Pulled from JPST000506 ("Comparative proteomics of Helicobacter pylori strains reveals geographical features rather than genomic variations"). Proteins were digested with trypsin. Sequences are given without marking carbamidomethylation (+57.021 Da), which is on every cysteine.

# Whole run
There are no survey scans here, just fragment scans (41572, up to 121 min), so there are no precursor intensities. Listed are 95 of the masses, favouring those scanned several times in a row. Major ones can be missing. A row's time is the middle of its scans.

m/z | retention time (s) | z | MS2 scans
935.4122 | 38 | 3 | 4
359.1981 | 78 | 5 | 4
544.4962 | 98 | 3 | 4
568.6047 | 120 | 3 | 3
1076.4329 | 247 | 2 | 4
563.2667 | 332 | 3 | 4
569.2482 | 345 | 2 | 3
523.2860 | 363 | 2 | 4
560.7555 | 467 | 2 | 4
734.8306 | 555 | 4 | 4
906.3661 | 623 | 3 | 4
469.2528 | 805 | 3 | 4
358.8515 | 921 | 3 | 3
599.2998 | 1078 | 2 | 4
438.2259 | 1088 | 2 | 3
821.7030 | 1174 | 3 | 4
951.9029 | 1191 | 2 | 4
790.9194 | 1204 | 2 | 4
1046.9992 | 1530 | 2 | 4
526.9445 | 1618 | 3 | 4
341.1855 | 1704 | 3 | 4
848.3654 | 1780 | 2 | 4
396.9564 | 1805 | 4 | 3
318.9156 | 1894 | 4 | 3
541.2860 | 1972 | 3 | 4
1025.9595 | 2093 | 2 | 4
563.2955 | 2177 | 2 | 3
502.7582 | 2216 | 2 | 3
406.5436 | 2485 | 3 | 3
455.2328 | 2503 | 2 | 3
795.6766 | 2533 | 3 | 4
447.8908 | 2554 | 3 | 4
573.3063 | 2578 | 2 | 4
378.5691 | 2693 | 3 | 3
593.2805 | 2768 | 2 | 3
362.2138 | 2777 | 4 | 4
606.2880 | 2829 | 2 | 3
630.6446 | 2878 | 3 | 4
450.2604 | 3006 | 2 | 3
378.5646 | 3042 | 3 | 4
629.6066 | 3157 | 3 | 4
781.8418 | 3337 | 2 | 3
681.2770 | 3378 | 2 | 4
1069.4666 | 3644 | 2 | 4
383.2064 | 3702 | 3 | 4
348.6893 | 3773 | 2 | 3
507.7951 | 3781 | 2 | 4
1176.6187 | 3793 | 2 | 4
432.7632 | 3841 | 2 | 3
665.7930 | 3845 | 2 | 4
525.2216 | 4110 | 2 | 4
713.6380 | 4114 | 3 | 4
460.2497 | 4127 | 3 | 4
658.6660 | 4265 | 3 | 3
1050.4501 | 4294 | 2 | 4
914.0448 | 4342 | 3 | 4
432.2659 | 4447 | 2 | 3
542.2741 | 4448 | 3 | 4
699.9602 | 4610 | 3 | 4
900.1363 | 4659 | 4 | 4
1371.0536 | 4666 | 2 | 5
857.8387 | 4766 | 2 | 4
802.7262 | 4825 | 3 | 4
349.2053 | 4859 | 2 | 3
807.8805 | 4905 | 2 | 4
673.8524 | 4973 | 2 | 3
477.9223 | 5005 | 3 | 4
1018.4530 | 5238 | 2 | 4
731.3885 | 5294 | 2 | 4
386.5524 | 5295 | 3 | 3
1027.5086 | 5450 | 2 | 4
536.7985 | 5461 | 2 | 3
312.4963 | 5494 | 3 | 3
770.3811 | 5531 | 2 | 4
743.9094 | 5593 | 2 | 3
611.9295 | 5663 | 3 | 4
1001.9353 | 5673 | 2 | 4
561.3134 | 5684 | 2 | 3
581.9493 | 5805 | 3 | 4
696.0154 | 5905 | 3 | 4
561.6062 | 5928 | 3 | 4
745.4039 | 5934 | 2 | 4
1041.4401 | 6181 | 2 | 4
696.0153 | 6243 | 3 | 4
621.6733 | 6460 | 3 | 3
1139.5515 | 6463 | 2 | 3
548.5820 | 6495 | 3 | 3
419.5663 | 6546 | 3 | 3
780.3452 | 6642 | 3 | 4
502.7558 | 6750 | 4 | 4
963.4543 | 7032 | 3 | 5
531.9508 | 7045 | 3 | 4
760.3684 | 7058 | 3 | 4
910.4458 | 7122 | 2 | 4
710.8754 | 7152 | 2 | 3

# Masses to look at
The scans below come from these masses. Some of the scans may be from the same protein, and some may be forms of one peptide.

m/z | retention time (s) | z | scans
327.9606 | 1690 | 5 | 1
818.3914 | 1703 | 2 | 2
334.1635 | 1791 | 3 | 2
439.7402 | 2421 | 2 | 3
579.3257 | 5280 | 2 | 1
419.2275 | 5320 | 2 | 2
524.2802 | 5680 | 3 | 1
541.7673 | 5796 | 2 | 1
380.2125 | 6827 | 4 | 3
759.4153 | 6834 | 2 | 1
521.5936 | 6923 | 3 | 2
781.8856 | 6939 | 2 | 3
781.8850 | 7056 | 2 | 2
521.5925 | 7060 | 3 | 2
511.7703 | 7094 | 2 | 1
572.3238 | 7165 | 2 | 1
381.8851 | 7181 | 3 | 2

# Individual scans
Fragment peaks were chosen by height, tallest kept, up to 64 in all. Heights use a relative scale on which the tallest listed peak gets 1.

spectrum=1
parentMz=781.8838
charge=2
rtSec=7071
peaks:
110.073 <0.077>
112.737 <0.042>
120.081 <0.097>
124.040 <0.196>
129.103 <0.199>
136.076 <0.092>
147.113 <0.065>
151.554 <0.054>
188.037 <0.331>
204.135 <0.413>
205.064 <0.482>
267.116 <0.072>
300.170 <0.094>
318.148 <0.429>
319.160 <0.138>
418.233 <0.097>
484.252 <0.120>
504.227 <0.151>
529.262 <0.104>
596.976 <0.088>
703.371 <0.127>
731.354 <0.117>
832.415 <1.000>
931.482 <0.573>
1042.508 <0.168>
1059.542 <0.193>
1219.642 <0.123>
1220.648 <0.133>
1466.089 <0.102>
Matched peaks:
mz,ion
147.113,y1
204.135,y2
319.160,y3
418.233,y4
832.415,y9
931.482,y10
1059.542,y11
205.064,b2
318.148,b3
504.227,b4
731.354,b6
129.103,y1-H2O
529.262,y5-NH3
1042.508,y11-NH3
300.170,internal-IW
Sequences that fit: {"GM(ox)IWQVGGTAQVDGK": "99%"}

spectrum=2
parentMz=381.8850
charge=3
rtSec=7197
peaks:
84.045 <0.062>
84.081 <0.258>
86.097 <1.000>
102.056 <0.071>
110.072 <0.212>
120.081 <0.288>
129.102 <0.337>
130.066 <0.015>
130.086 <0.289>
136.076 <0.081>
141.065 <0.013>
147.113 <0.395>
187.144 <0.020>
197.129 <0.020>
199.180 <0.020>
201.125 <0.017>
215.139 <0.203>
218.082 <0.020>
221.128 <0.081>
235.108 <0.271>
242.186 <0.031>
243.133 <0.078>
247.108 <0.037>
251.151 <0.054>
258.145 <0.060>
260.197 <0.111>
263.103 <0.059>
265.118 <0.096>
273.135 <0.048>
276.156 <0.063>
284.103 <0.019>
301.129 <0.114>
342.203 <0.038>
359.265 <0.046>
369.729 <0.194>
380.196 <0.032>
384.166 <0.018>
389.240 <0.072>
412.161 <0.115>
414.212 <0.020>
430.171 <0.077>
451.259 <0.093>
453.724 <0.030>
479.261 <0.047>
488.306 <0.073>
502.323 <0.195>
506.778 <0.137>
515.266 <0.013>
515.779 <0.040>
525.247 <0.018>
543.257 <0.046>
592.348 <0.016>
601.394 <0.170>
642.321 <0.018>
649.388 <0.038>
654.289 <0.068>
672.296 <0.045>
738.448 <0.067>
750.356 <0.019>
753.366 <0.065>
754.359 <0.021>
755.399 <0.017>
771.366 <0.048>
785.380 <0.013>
Matched peaks:
mz,ion
147.113,y1
260.197,y2
359.265,y3
488.306,y4
601.394,y5
738.448,y6
369.729,y6^2
451.259,y7^2
515.779,y8^2
243.133,b2
543.257,b4
785.380,b6
129.102,y1-H2O
130.086,y1-NH3
242.186,y2-H2O
506.778,y8-H2O^2
525.247,b4-H2O
215.139,a2
251.151,internal-HL
273.135,internal-YH-CO
301.129,internal-YH
342.203,internal-LEV
412.161,internal-EYH-H2O
414.212,internal-YHL
430.171,internal-EYH
479.261,internal-HLEV
84.045,imm E-H2O
84.081,imm K-NH3
86.097,imm L/I
102.056,imm E
110.072,imm H
136.076,imm Y
Sequences that fit: {"LEYHLEVLK": "99%"}

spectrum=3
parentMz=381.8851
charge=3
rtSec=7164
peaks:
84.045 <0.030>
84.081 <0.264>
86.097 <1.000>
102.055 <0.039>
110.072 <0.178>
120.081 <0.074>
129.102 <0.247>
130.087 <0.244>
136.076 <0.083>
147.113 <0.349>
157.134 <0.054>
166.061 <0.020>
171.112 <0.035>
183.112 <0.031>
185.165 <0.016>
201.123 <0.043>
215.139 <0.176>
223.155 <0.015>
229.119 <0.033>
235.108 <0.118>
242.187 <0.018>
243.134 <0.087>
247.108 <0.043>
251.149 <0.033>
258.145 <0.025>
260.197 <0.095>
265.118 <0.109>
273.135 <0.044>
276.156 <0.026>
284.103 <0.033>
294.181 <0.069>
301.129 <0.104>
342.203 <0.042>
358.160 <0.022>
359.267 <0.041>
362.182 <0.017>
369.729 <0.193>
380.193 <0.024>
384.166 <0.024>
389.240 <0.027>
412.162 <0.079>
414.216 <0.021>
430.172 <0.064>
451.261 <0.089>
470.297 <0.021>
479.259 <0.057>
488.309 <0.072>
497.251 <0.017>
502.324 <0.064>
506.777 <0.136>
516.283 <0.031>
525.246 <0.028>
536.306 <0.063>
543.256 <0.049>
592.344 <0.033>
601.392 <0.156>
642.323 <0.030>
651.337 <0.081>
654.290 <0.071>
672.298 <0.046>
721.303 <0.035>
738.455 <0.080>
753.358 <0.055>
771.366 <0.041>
Same precursor as scan 2. The peaks in common include scan 2's y1, y2, y3, y4, y5, y6, y6^2 and y7^2.
Matched peaks:
mz,ion
147.113,y1
260.197,y2
359.267,y3
488.309,y4
601.392,y5
738.455,y6
369.729,y6^2
451.261,y7^2
243.134,b2
543.256,b4
129.102,y1-H2O
130.087,y1-NH3
242.187,y2-H2O
470.297,y4-H2O
506.777,y8-H2O^2
525.246,b4-H2O
215.139,a2
201.123,internal-EV-CO
223.155,internal-HL-CO
229.119,internal-EV
251.149,internal-HL
273.135,internal-YH-CO
301.129,internal-YH
342.203,internal-LEV
362.182,internal-HLE-H2O
380.193,internal-HLE
412.162,internal-EYH-H2O
414.216,internal-YHL
430.172,internal-EYH
479.259,internal-HLEV
84.045,imm E-H2O
84.081,imm K-NH3
86.097,imm L/I
102.055,imm E
110.072,imm H
136.076,imm Y
Sequences that fit: {"LEYHLEVLK": "99%"}

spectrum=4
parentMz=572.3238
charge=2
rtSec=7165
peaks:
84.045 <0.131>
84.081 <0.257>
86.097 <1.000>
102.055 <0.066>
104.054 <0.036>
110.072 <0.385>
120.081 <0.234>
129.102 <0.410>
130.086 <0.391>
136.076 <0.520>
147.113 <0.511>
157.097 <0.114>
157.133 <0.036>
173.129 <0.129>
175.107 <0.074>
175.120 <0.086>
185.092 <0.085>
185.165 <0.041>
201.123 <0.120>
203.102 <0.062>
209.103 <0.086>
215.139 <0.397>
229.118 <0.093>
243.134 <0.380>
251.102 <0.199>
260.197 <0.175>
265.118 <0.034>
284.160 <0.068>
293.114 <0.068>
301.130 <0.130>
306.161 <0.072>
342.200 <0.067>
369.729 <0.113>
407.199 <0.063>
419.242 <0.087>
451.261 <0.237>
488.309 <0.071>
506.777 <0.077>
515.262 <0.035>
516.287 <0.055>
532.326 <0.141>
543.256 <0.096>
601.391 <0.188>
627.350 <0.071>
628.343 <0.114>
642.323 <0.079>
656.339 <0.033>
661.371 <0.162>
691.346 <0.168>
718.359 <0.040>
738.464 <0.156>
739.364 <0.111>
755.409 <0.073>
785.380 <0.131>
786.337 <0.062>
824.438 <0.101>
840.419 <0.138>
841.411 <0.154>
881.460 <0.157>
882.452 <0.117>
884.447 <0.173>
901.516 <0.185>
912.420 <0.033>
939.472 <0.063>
Same neutral mass as scan 2, at another charge. Shared peaks include that scan's b4, b6, y1, y2, y4, y5, y6^2 and y7^2.
Matched peaks:
mz,ion
147.113,y1
260.197,y2
488.309,y4
601.391,y5
369.729,y6^2
901.516,y7
451.261,y7^2
243.134,b2
543.256,b4
656.339,b5
785.380,b6
884.447,b7
129.102,y1-H2O
130.086,y1-NH3
506.777,y8-H2O^2
215.139,a2
515.262,a4
628.343,a5
201.123,internal-EV-CO
229.118,internal-EV
265.118,internal-EY-CO
293.114,internal-EY
301.130,internal-YH
342.200,internal-LEV
84.045,imm E-H2O
84.081,imm K-NH3
86.097,imm L/I
102.055,imm E
110.072,imm H
136.076,imm Y
Sequences that fit: {"LEYHLEVLK": "99%"}

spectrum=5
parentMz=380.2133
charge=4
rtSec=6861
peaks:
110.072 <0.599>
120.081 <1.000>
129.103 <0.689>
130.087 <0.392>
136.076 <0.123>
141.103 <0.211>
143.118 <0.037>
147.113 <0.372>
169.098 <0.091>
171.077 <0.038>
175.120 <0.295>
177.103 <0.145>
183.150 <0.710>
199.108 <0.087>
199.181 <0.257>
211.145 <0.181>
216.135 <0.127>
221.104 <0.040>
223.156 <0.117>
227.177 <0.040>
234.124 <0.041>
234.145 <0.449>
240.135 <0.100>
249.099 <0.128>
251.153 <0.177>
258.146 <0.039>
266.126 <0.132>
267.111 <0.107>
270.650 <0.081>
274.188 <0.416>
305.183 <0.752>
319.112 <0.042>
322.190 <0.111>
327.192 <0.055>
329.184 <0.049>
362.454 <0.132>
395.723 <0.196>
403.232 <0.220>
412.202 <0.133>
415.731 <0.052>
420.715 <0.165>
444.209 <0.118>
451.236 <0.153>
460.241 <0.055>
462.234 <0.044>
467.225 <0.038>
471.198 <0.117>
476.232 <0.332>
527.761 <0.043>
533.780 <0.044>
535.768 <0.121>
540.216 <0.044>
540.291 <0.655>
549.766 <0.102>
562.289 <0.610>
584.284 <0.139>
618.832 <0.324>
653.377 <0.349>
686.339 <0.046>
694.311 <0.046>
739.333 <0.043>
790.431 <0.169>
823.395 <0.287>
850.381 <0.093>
Matched peaks:
mz,ion
175.120,y1
274.188,y2
403.232,y3
540.291,y4
270.650,y4^2
653.377,y5
327.192,y5^2
790.431,y6
395.723,y6^2
460.241,y7^2
533.780,y8^2
562.289,y9^2
618.832,y10^2
362.454,y12^4
169.098,b2
451.236,y7-H2O^2
141.103,a2
183.150,internal-PI-CO
199.181,internal-IL-CO
211.145,internal-PI
223.156,internal-HI-CO
227.177,internal-IL
249.099,internal-EH-H2O
251.153,internal-HI
267.111,internal-EH
471.198,internal-GFEH
110.072,imm H
120.081,imm F
Sequences that fit: {"APILGFEHIHEVR": "90%"}
Likely interfering peptide: KEADELHQFLASK [z=4] - y1 147.113, y2 234.145, b2 258.146, y3 305.183, b3 329.184, b4 444.209, b6 686.339, b7 823.395

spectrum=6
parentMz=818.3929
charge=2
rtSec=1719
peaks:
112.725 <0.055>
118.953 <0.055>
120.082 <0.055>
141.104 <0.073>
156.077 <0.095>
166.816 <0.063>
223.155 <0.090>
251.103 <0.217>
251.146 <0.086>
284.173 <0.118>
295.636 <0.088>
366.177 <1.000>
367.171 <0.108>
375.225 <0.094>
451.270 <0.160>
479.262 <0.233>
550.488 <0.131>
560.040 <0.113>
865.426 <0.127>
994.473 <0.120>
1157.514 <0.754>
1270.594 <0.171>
Matched peaks:
mz,ion
284.173,y2
865.426,y7
994.473,y8
1157.514,y9
1270.594,y10
366.177,b3
479.262,b4
451.270,a4
Sequences that fit: {"IDHLYEDLHSEHK": "90%"}

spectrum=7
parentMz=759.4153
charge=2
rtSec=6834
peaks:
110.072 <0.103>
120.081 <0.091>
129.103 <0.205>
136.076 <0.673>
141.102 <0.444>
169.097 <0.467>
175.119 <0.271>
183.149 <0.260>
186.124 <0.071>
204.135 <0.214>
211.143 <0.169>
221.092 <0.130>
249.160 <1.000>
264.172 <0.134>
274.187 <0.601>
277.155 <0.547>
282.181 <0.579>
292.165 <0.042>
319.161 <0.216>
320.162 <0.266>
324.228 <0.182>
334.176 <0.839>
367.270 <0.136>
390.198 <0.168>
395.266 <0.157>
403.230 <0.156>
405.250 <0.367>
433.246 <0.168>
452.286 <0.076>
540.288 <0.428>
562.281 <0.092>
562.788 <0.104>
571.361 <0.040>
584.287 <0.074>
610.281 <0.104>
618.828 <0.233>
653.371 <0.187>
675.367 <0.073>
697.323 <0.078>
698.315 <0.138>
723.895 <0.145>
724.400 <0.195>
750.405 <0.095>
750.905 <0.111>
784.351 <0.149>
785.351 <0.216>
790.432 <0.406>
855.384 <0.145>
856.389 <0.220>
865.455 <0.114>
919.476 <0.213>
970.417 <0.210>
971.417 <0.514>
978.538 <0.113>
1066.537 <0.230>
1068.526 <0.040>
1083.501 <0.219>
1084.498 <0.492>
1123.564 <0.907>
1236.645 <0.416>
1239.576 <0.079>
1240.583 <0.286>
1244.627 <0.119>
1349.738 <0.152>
Same neutral mass as scan 5, at another charge and at about the same time. Shared peaks include scan 5's y1, y2, y3, y4, y5, y6, y9^2 and y10^2.
Matched peaks:
mz,ion
175.119,y1
274.187,y2
403.230,y3
540.288,y4
653.371,y5
790.432,y6
919.476,y7
1066.537,y8
1123.564,y9
562.281,y9^2
1236.645,y10
618.828,y10^2
1349.738,y11
675.367,y11^2
723.895,y12^2
169.097,b2
282.181,b3
395.266,b4
452.286,b5
865.455,b8
978.538,b9
264.172,b3-H2O
141.102,a2
367.270,a4
750.405,p-H2O^2
750.905,p-NH3^2
183.149,internal-PI-CO
211.143,internal-PI
324.228,internal-PIL
110.072,imm H
120.081,imm F
562.788,y9^2 iso1
724.400,y12^2 iso1
Sequences that fit: {"APILGFEHIHEVR": "99%"}

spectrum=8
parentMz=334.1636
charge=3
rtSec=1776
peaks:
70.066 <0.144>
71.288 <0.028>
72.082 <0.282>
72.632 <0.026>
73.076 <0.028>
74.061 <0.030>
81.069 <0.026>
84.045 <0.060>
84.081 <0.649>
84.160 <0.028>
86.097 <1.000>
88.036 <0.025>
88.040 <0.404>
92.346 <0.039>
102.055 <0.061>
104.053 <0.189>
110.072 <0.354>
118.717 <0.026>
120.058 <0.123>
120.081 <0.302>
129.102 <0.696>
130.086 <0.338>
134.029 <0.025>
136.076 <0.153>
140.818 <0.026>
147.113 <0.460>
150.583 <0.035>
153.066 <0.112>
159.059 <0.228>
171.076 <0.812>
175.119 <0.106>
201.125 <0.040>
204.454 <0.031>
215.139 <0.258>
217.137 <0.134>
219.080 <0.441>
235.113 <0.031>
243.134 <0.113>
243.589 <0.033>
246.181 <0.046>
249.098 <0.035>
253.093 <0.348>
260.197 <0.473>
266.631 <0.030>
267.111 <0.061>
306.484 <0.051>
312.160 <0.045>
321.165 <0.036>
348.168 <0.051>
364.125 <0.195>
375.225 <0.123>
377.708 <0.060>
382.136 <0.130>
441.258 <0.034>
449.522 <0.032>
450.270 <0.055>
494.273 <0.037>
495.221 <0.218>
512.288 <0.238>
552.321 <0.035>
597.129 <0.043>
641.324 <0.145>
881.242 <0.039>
Matched peaks:
mz,ion
147.113,y1
74.061,y1^2
260.197,y2
375.225,y3
512.288,y4
641.324,y5
321.165,y5^2
377.708,y6^2
129.102,y1-H2O
130.086,y1-NH3
494.273,y4-H2O
312.160,y5-H2O^2
88.040,a1
219.080,a2
215.139,internal-LE-CO
243.134,internal-LE
249.098,internal-EH-H2O
253.093,internal-HD
267.111,internal-EH
364.125,internal-EHD-H2O
382.136,internal-EHD
495.221,internal-LEHD
84.045,imm E-H2O
84.081,imm K-NH3
86.097,imm L/I
102.055,imm E
104.053,imm M
110.072,imm H
Sequences that fit: {"DMLEHDLK": "99%"}

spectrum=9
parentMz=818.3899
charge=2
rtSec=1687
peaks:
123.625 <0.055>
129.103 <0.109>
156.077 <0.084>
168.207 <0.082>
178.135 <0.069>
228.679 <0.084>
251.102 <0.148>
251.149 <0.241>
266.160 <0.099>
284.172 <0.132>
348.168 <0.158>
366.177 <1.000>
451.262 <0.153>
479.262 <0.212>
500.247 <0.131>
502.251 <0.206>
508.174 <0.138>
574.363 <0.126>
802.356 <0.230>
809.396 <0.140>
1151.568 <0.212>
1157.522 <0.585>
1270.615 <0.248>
The same precursor as scan 6. The peaks in common include that scan's b3, b4, y2, y9 and y10.
Matched peaks:
mz,ion
284.172,y2
500.247,y4
1157.522,y9
1270.615,y10
366.177,b3
479.262,b4
129.103,y1-H2O
266.160,y2-H2O
348.168,b3-H2O
251.149,internal-HL
Sequences that fit: {"IDHLYEDLHSEHK": "90%"}

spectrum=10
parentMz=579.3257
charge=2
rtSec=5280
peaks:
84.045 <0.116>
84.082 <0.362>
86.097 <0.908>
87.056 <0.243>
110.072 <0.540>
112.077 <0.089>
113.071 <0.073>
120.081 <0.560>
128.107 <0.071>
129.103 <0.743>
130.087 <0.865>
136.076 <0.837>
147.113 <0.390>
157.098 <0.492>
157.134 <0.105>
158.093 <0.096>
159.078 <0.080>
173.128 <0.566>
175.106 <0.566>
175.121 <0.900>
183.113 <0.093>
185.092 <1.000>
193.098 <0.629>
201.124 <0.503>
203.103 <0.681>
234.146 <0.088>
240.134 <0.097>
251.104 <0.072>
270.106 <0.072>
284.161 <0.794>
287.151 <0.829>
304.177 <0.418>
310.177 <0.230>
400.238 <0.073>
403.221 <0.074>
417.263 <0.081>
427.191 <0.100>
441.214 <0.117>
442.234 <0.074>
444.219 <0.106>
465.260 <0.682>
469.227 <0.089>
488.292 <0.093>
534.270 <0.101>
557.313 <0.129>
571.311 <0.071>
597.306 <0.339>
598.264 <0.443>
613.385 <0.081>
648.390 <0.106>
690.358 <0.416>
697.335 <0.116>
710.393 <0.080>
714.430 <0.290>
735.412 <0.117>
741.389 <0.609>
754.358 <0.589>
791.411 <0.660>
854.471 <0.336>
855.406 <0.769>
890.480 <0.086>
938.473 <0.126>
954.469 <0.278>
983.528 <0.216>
Matched peaks:
mz,ion
175.121,y1
444.219,y4
741.389,y7
854.471,y8
304.177,b2
417.263,b3
613.385,b5
714.430,b6
983.528,b9
158.093,y1-NH3
427.191,y4-NH3
287.151,b2-NH3
400.238,b3-NH3
270.106,internal-PGD
86.097,imm L/I
120.081,imm F
Sequences that fit: {"FRIPVTPGDR": "99%"}
Likely interfering peptide: GYNNLGVMYK [z=2] - y1 147.113, y2 310.177, y3 441.214, y5 597.306, y6 710.393, y8 938.473

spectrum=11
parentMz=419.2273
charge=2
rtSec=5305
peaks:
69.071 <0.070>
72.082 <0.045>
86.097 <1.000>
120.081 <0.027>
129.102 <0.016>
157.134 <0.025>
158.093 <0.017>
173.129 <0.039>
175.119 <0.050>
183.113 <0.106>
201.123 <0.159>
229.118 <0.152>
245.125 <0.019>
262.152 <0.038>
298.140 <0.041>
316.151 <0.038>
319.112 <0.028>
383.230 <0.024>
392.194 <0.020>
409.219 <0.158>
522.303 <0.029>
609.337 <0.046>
Matched peaks:
mz,ion
175.119,y1
262.152,y2
409.219,y3
522.303,y4
609.337,y5
229.118,b2
316.151,b3
158.093,y1-NH3
245.125,y2-NH3
392.194,y3-NH3
298.140,b3-H2O
201.123,a2
86.097,imm L/I
120.081,imm F
Sequences that fit: {"IDSLFSR": "99%"}

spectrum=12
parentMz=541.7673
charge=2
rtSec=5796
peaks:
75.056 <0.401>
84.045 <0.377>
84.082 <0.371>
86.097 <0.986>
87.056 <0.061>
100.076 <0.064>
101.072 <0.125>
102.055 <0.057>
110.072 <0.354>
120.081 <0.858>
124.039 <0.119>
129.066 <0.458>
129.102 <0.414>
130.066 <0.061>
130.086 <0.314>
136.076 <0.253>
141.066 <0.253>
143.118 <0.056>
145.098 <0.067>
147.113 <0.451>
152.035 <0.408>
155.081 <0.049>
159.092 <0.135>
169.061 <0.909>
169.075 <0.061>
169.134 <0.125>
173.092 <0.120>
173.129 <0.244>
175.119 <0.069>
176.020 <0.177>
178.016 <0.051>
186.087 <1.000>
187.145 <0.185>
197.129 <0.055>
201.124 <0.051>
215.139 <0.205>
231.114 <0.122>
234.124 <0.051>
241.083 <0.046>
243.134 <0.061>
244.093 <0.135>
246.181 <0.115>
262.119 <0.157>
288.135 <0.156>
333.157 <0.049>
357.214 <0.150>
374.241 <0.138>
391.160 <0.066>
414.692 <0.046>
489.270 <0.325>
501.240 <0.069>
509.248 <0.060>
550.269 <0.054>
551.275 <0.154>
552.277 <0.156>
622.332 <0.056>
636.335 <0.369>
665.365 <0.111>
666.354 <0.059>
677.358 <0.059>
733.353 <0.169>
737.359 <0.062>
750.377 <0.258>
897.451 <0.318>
Matched peaks:
mz,ion
147.113,y1
246.181,y2
374.241,y3
489.270,y4
636.335,y5
750.377,y6
897.451,y7
186.087,b2
333.157,b3
129.102,y1-H2O
130.086,y1-NH3
357.214,y3-NH3
733.353,y6-NH3
169.061,b2-NH3
234.124,internal-FN-CO
244.093,internal-DQ
262.119,internal-FN
391.160,internal-FDQ
84.045,imm Q-NH3
84.082,imm K-NH3
87.056,imm N
101.072,imm Q
120.081,imm F
Sequences that fit: {"GQFNFDQVK": "99%"}

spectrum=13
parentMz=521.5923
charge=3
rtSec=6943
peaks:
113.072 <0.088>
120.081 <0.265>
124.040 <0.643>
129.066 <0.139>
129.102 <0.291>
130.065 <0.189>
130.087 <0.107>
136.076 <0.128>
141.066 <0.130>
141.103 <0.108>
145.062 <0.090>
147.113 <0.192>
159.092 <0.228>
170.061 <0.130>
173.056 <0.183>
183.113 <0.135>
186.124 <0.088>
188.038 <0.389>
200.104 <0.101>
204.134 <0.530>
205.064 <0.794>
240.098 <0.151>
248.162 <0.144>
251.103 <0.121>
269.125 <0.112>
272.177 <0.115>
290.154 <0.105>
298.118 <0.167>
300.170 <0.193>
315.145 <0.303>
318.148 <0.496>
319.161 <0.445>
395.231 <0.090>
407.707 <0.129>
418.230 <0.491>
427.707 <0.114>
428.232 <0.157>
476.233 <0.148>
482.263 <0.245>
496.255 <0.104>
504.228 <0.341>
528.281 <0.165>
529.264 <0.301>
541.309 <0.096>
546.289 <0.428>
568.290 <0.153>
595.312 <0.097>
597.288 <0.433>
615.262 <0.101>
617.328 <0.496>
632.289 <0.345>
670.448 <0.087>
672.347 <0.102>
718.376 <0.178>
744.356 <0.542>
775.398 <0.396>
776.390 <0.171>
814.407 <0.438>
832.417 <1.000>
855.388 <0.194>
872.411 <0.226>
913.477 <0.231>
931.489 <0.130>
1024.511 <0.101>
Same neutral mass as scan 1, in a different charge state, but 2 min earlier. Recurring here: that scan's b3, b4, y1, y2, y3, y4, y9 and y10.
Matched peaks:
mz,ion
147.113,y1
204.134,y2
319.161,y3
418.230,y4
546.289,y5
617.328,y6
718.376,y7
775.398,y8
832.417,y9
931.489,y10
205.064,b2
318.148,b3
504.228,b4
632.289,b5
129.102,y1-H2O
130.087,y1-NH3
186.124,y2-H2O
528.281,y5-H2O
529.264,y5-NH3
814.407,y9-H2O
407.707,y9-H2O^2
913.477,y10-H2O
141.066,b2-CH4SO
568.290,b5-CH4SO
615.262,b5-NH3
290.154,a3
476.233,a4
145.062,internal-DG-CO
173.056,internal-DG
200.104,internal-AQ
272.177,internal-IW-CO
300.170,internal-IW
315.145,internal-WQ
428.232,internal-IWQ
159.092,imm W
Sequences that fit: {"GM(ox)IWQVGGTAQVDGK": "99%"}

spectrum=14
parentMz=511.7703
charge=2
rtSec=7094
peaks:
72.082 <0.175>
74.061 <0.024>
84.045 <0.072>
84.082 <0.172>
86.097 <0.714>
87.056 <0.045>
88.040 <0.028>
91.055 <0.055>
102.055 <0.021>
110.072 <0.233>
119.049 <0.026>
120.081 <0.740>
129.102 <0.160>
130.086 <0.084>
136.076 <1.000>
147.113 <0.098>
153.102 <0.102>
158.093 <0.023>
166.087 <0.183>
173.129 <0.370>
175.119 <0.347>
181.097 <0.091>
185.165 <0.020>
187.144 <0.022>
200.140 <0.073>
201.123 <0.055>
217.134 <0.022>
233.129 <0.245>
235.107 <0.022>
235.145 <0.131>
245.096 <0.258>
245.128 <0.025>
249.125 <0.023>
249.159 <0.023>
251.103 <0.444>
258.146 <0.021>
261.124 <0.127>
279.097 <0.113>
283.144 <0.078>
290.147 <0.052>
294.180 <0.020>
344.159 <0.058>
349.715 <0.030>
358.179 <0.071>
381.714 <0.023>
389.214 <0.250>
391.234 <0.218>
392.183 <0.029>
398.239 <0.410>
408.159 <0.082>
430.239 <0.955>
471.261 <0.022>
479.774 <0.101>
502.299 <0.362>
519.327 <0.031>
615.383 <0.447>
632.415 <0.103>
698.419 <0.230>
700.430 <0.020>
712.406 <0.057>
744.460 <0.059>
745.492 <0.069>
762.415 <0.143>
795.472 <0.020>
Matched peaks:
mz,ion
175.119,y1
290.147,y2
389.214,y3
502.299,y4
615.383,y5
762.415,y6
381.714,y6^2
430.239,y7^2
261.124,b2
408.159,b3
158.093,y1-NH3
698.419,y6-CH4SO
349.715,y6-CH4SO^2
795.472,y7-CH4SO
398.239,y7-CH4SO^2
344.159,b3-CH4SO
233.129,a2
479.774,p-CH4SO^2
245.096,internal-PM(ox)
358.179,internal-PM(ox)L
471.261,internal-PM(ox)LL
72.082,imm V
86.097,imm L/I
88.040,imm D
136.076,imm Y
Sequences that fit: {"YPM(ox)LLVDR": "99%"}
Likely interfering peptide: DYILKPFK [z=2] - y1 147.113, b2 279.097, y2 294.180, y3 391.234, b3 392.183, y4 519.327, y5 632.415

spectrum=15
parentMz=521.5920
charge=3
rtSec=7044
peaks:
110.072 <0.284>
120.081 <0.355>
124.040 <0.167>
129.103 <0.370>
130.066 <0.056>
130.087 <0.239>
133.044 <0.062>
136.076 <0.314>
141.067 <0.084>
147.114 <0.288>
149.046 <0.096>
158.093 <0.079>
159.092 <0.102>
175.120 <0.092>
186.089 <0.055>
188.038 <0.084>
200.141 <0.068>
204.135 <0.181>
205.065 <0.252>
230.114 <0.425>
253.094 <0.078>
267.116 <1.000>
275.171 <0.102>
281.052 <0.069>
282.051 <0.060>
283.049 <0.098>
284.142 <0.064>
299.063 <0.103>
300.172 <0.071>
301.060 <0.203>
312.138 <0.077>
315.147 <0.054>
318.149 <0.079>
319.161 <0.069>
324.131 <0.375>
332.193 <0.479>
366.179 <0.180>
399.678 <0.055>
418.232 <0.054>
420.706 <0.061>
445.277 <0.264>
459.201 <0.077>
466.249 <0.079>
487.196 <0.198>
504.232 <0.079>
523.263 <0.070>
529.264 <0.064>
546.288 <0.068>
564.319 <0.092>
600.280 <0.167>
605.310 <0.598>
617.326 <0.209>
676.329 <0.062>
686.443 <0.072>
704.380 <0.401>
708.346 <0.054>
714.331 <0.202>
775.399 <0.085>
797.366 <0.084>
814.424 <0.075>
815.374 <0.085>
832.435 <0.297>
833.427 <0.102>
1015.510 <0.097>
The same precursor as scan 13, but 2 min later. The peaks in common include scan 13's b4, y1, y2, y3, y4, y5, y6 and y8.
Matched peaks:
mz,ion
147.114,y1
204.135,y2
319.161,y3
418.232,y4
546.288,y5
617.326,y6
775.399,y8
466.249,y10^2
205.065,b2
318.149,b3
504.232,b4
129.103,y1-H2O
130.087,y1-NH3
529.264,y5-NH3
141.067,b2-CH4SO
714.331,b6-NH3
230.114,internal-GTA
159.092,imm W
Sequences that fit: {"GM(ox)IWQVGGTAQVDGK": "99%"}

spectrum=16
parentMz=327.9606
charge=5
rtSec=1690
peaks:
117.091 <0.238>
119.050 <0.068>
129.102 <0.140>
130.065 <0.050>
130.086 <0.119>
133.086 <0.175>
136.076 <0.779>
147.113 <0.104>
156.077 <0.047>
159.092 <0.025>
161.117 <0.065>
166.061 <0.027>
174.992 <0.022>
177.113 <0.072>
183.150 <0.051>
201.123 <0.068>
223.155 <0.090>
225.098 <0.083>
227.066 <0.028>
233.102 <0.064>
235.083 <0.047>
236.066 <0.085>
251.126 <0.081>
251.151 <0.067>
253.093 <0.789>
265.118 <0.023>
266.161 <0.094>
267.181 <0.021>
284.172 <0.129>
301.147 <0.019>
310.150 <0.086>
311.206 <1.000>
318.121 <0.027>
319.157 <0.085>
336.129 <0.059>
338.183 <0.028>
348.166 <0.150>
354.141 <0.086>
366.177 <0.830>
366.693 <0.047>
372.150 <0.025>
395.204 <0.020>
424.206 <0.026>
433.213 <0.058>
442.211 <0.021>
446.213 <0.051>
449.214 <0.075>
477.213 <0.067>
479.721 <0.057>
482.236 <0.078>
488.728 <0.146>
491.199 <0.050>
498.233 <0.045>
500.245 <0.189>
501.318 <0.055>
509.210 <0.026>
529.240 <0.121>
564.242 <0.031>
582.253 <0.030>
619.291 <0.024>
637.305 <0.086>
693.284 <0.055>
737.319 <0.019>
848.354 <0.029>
Same neutral mass as scan 9, in a different charge state and at about the same time. Recurring here: that scan's b3, y2 and y4.
Matched peaks:
mz,ion
147.113,y1
284.172,y2
500.245,y4
637.305,y5
319.157,y5^2
433.213,y7^2
424.206,y10^3
366.177,b3
129.102,y1-H2O
130.086,y1-NH3
266.161,y2-H2O
395.204,y3-H2O
482.236,y4-H2O
619.291,y5-H2O
310.150,y5-H2O^2
366.693,y6-H2O^2
488.728,y8-H2O^2
348.166,b3-H2O
201.123,a2
338.183,a3
223.155,internal-HL-CO
225.098,internal-HS
251.151,internal-HL
253.093,internal-DH
336.129,internal-HSE-H2O
354.141,internal-HSE
491.199,internal-HSEH
529.240,internal-DHLY
136.076,imm Y
Sequences that fit: {"IDHLYEDLHSEHK": "99%"}

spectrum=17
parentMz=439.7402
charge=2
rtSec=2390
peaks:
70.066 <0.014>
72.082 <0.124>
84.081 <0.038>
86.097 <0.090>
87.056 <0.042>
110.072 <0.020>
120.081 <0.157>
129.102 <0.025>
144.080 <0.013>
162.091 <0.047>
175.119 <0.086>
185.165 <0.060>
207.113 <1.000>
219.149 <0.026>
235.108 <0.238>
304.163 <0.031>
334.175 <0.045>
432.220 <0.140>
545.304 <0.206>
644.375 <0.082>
Matched peaks:
mz,ion
175.119,y1
304.163,y2
432.220,y3
545.304,y4
644.375,y5
235.108,b2
334.175,b3
207.113,a2
72.082,imm V
86.097,imm L/I
120.081,imm F
Sequences that fit: {"SFVIQER": "99%"}

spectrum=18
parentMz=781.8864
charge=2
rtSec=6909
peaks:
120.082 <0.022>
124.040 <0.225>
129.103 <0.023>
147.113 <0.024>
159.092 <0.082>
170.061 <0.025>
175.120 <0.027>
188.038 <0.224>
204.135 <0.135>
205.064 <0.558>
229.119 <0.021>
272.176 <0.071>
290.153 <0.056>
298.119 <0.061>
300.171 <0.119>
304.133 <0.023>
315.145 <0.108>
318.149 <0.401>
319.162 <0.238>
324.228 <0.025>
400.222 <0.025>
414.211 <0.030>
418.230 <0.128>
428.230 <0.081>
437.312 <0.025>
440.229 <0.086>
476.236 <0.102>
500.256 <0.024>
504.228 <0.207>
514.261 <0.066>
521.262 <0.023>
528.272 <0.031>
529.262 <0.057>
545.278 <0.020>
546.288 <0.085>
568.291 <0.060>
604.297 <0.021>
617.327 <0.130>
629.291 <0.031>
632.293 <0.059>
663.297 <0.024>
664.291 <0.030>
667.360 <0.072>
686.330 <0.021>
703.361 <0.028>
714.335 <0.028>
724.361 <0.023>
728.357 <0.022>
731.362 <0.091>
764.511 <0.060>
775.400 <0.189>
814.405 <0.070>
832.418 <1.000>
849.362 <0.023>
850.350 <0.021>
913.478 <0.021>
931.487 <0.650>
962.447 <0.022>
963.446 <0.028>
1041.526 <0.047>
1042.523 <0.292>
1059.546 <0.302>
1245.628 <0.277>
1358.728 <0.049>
The same neutral mass as scan 13, at another charge. Shared peaks include that scan's y2, y3, y4, y5, y6, y8, y9 and y10.
Matched peaks:
mz,ion
147.113,y1
204.135,y2
319.162,y3
418.230,y4
546.288,y5
617.327,y6
775.400,y8
832.418,y9
931.487,y10
1059.546,y11
1245.628,y12
205.064,b2
318.149,b3
504.228,b4
632.293,b5
731.362,b6
129.103,y1-H2O
400.222,y4-H2O
529.262,y5-NH3
814.405,y9-H2O
913.478,y10-H2O
1041.526,y11-H2O
1042.523,y11-NH3
440.229,b4-CH4SO
568.291,b5-CH4SO
667.360,b6-CH4SO
714.335,b6-NH3
290.153,a3
476.236,a4
604.297,a5
703.361,a6
272.176,internal-IW-CO
300.171,internal-IW
315.145,internal-WQ
428.230,internal-IWQ
159.092,imm W
Sequences that fit: {"GM(ox)IWQVGGTAQVDGK": "99%"}

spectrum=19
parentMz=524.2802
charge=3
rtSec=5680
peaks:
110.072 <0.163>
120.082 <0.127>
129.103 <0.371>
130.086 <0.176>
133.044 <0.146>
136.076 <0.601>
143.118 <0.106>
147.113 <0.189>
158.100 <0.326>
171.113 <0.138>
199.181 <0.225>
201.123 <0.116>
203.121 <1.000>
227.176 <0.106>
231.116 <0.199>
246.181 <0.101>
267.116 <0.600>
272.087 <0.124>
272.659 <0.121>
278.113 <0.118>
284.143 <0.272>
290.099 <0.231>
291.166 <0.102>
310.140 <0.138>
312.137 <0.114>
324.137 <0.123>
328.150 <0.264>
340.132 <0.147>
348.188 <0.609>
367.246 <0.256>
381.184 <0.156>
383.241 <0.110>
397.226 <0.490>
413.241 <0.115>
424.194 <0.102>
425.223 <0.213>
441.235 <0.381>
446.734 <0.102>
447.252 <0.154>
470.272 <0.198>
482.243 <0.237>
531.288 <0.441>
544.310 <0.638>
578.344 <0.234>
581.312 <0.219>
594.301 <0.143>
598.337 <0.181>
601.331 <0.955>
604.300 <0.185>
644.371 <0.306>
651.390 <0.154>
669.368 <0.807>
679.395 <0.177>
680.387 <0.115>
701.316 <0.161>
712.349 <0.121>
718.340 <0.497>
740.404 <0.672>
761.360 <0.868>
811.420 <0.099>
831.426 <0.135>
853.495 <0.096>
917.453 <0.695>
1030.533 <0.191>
Matched peaks:
mz,ion
147.113,y1
246.181,y2
383.241,y3
470.272,y4
598.337,y5
669.368,y6
740.404,y7
853.495,y8
328.150,b3
441.235,b4
604.300,b5
718.340,b6
831.426,b7
129.103,y1-H2O
130.086,y1-NH3
310.140,b3-H2O
701.316,b6-NH3
171.113,a2
413.241,a4
424.194,internal-AQSH
110.072,imm H
136.076,imm Y
Sequences that fit: {"PTEIYNLAAQSHVK": "99%"}

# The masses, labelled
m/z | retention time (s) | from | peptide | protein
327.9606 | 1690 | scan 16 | IDHLYEDLHSEHK | gmd
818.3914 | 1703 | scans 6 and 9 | IDHLYEDLHSEHK | gmd
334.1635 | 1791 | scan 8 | DMLEHDLK | a variant or close relative of gmd
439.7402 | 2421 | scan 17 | SFVIQER | fliW1
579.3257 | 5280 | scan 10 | FRIPVTPGDR | fabZ
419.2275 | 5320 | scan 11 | IDSLFSR | fliW1
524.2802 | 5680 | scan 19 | PTEIYNLAAQSHVK | gmd
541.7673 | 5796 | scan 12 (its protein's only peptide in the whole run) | GQFNFDQVK | ABC transporter substrate-binding protein (A0AAE7PJI4) (rests on one peptide)
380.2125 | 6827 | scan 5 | APILGFEHIHEVR | a variant or close relative of fliW1
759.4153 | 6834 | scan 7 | APILGFEHIHEVR | a variant or close relative of fliW1
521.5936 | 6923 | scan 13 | GM(ox)IWQVGGTAQVDGK | fabZ
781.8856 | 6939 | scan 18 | GM(ox)IWQVGGTAQVDGK | fabZ
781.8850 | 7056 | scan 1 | GM(ox)IWQVGGTAQVDGK | fabZ
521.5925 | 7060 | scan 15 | GM(ox)IWQVGGTAQVDGK | fabZ
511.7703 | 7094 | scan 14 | YPM(ox)LLVDR | fabZ
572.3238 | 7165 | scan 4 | LEYHLEVLK | fabZ
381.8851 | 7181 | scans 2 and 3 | LEYHLEVLK | fabZ

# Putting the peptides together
- Scans 1, 2, 3, 4, 10, 13, 14, 15 and 18: 4 peptides of 3-hydroxyacyl-[acyl-carrier-protein] dehydratase FabZ (fabZ, O25928). These scans cover residues 25-32, 109-127 and 130-144 of its 159 residues.
- Scans 5, 7, 11 and 17: 3 peptides of Flagellar assembly factor FliW 1 (fliW1, O25769) or of its close relatives.
- Scans 6, 8, 9, 16 and 19: 3 peptides of GDP-mannose 4,6-dehydratase (gmd, A0A238GTB9) or of its close relatives.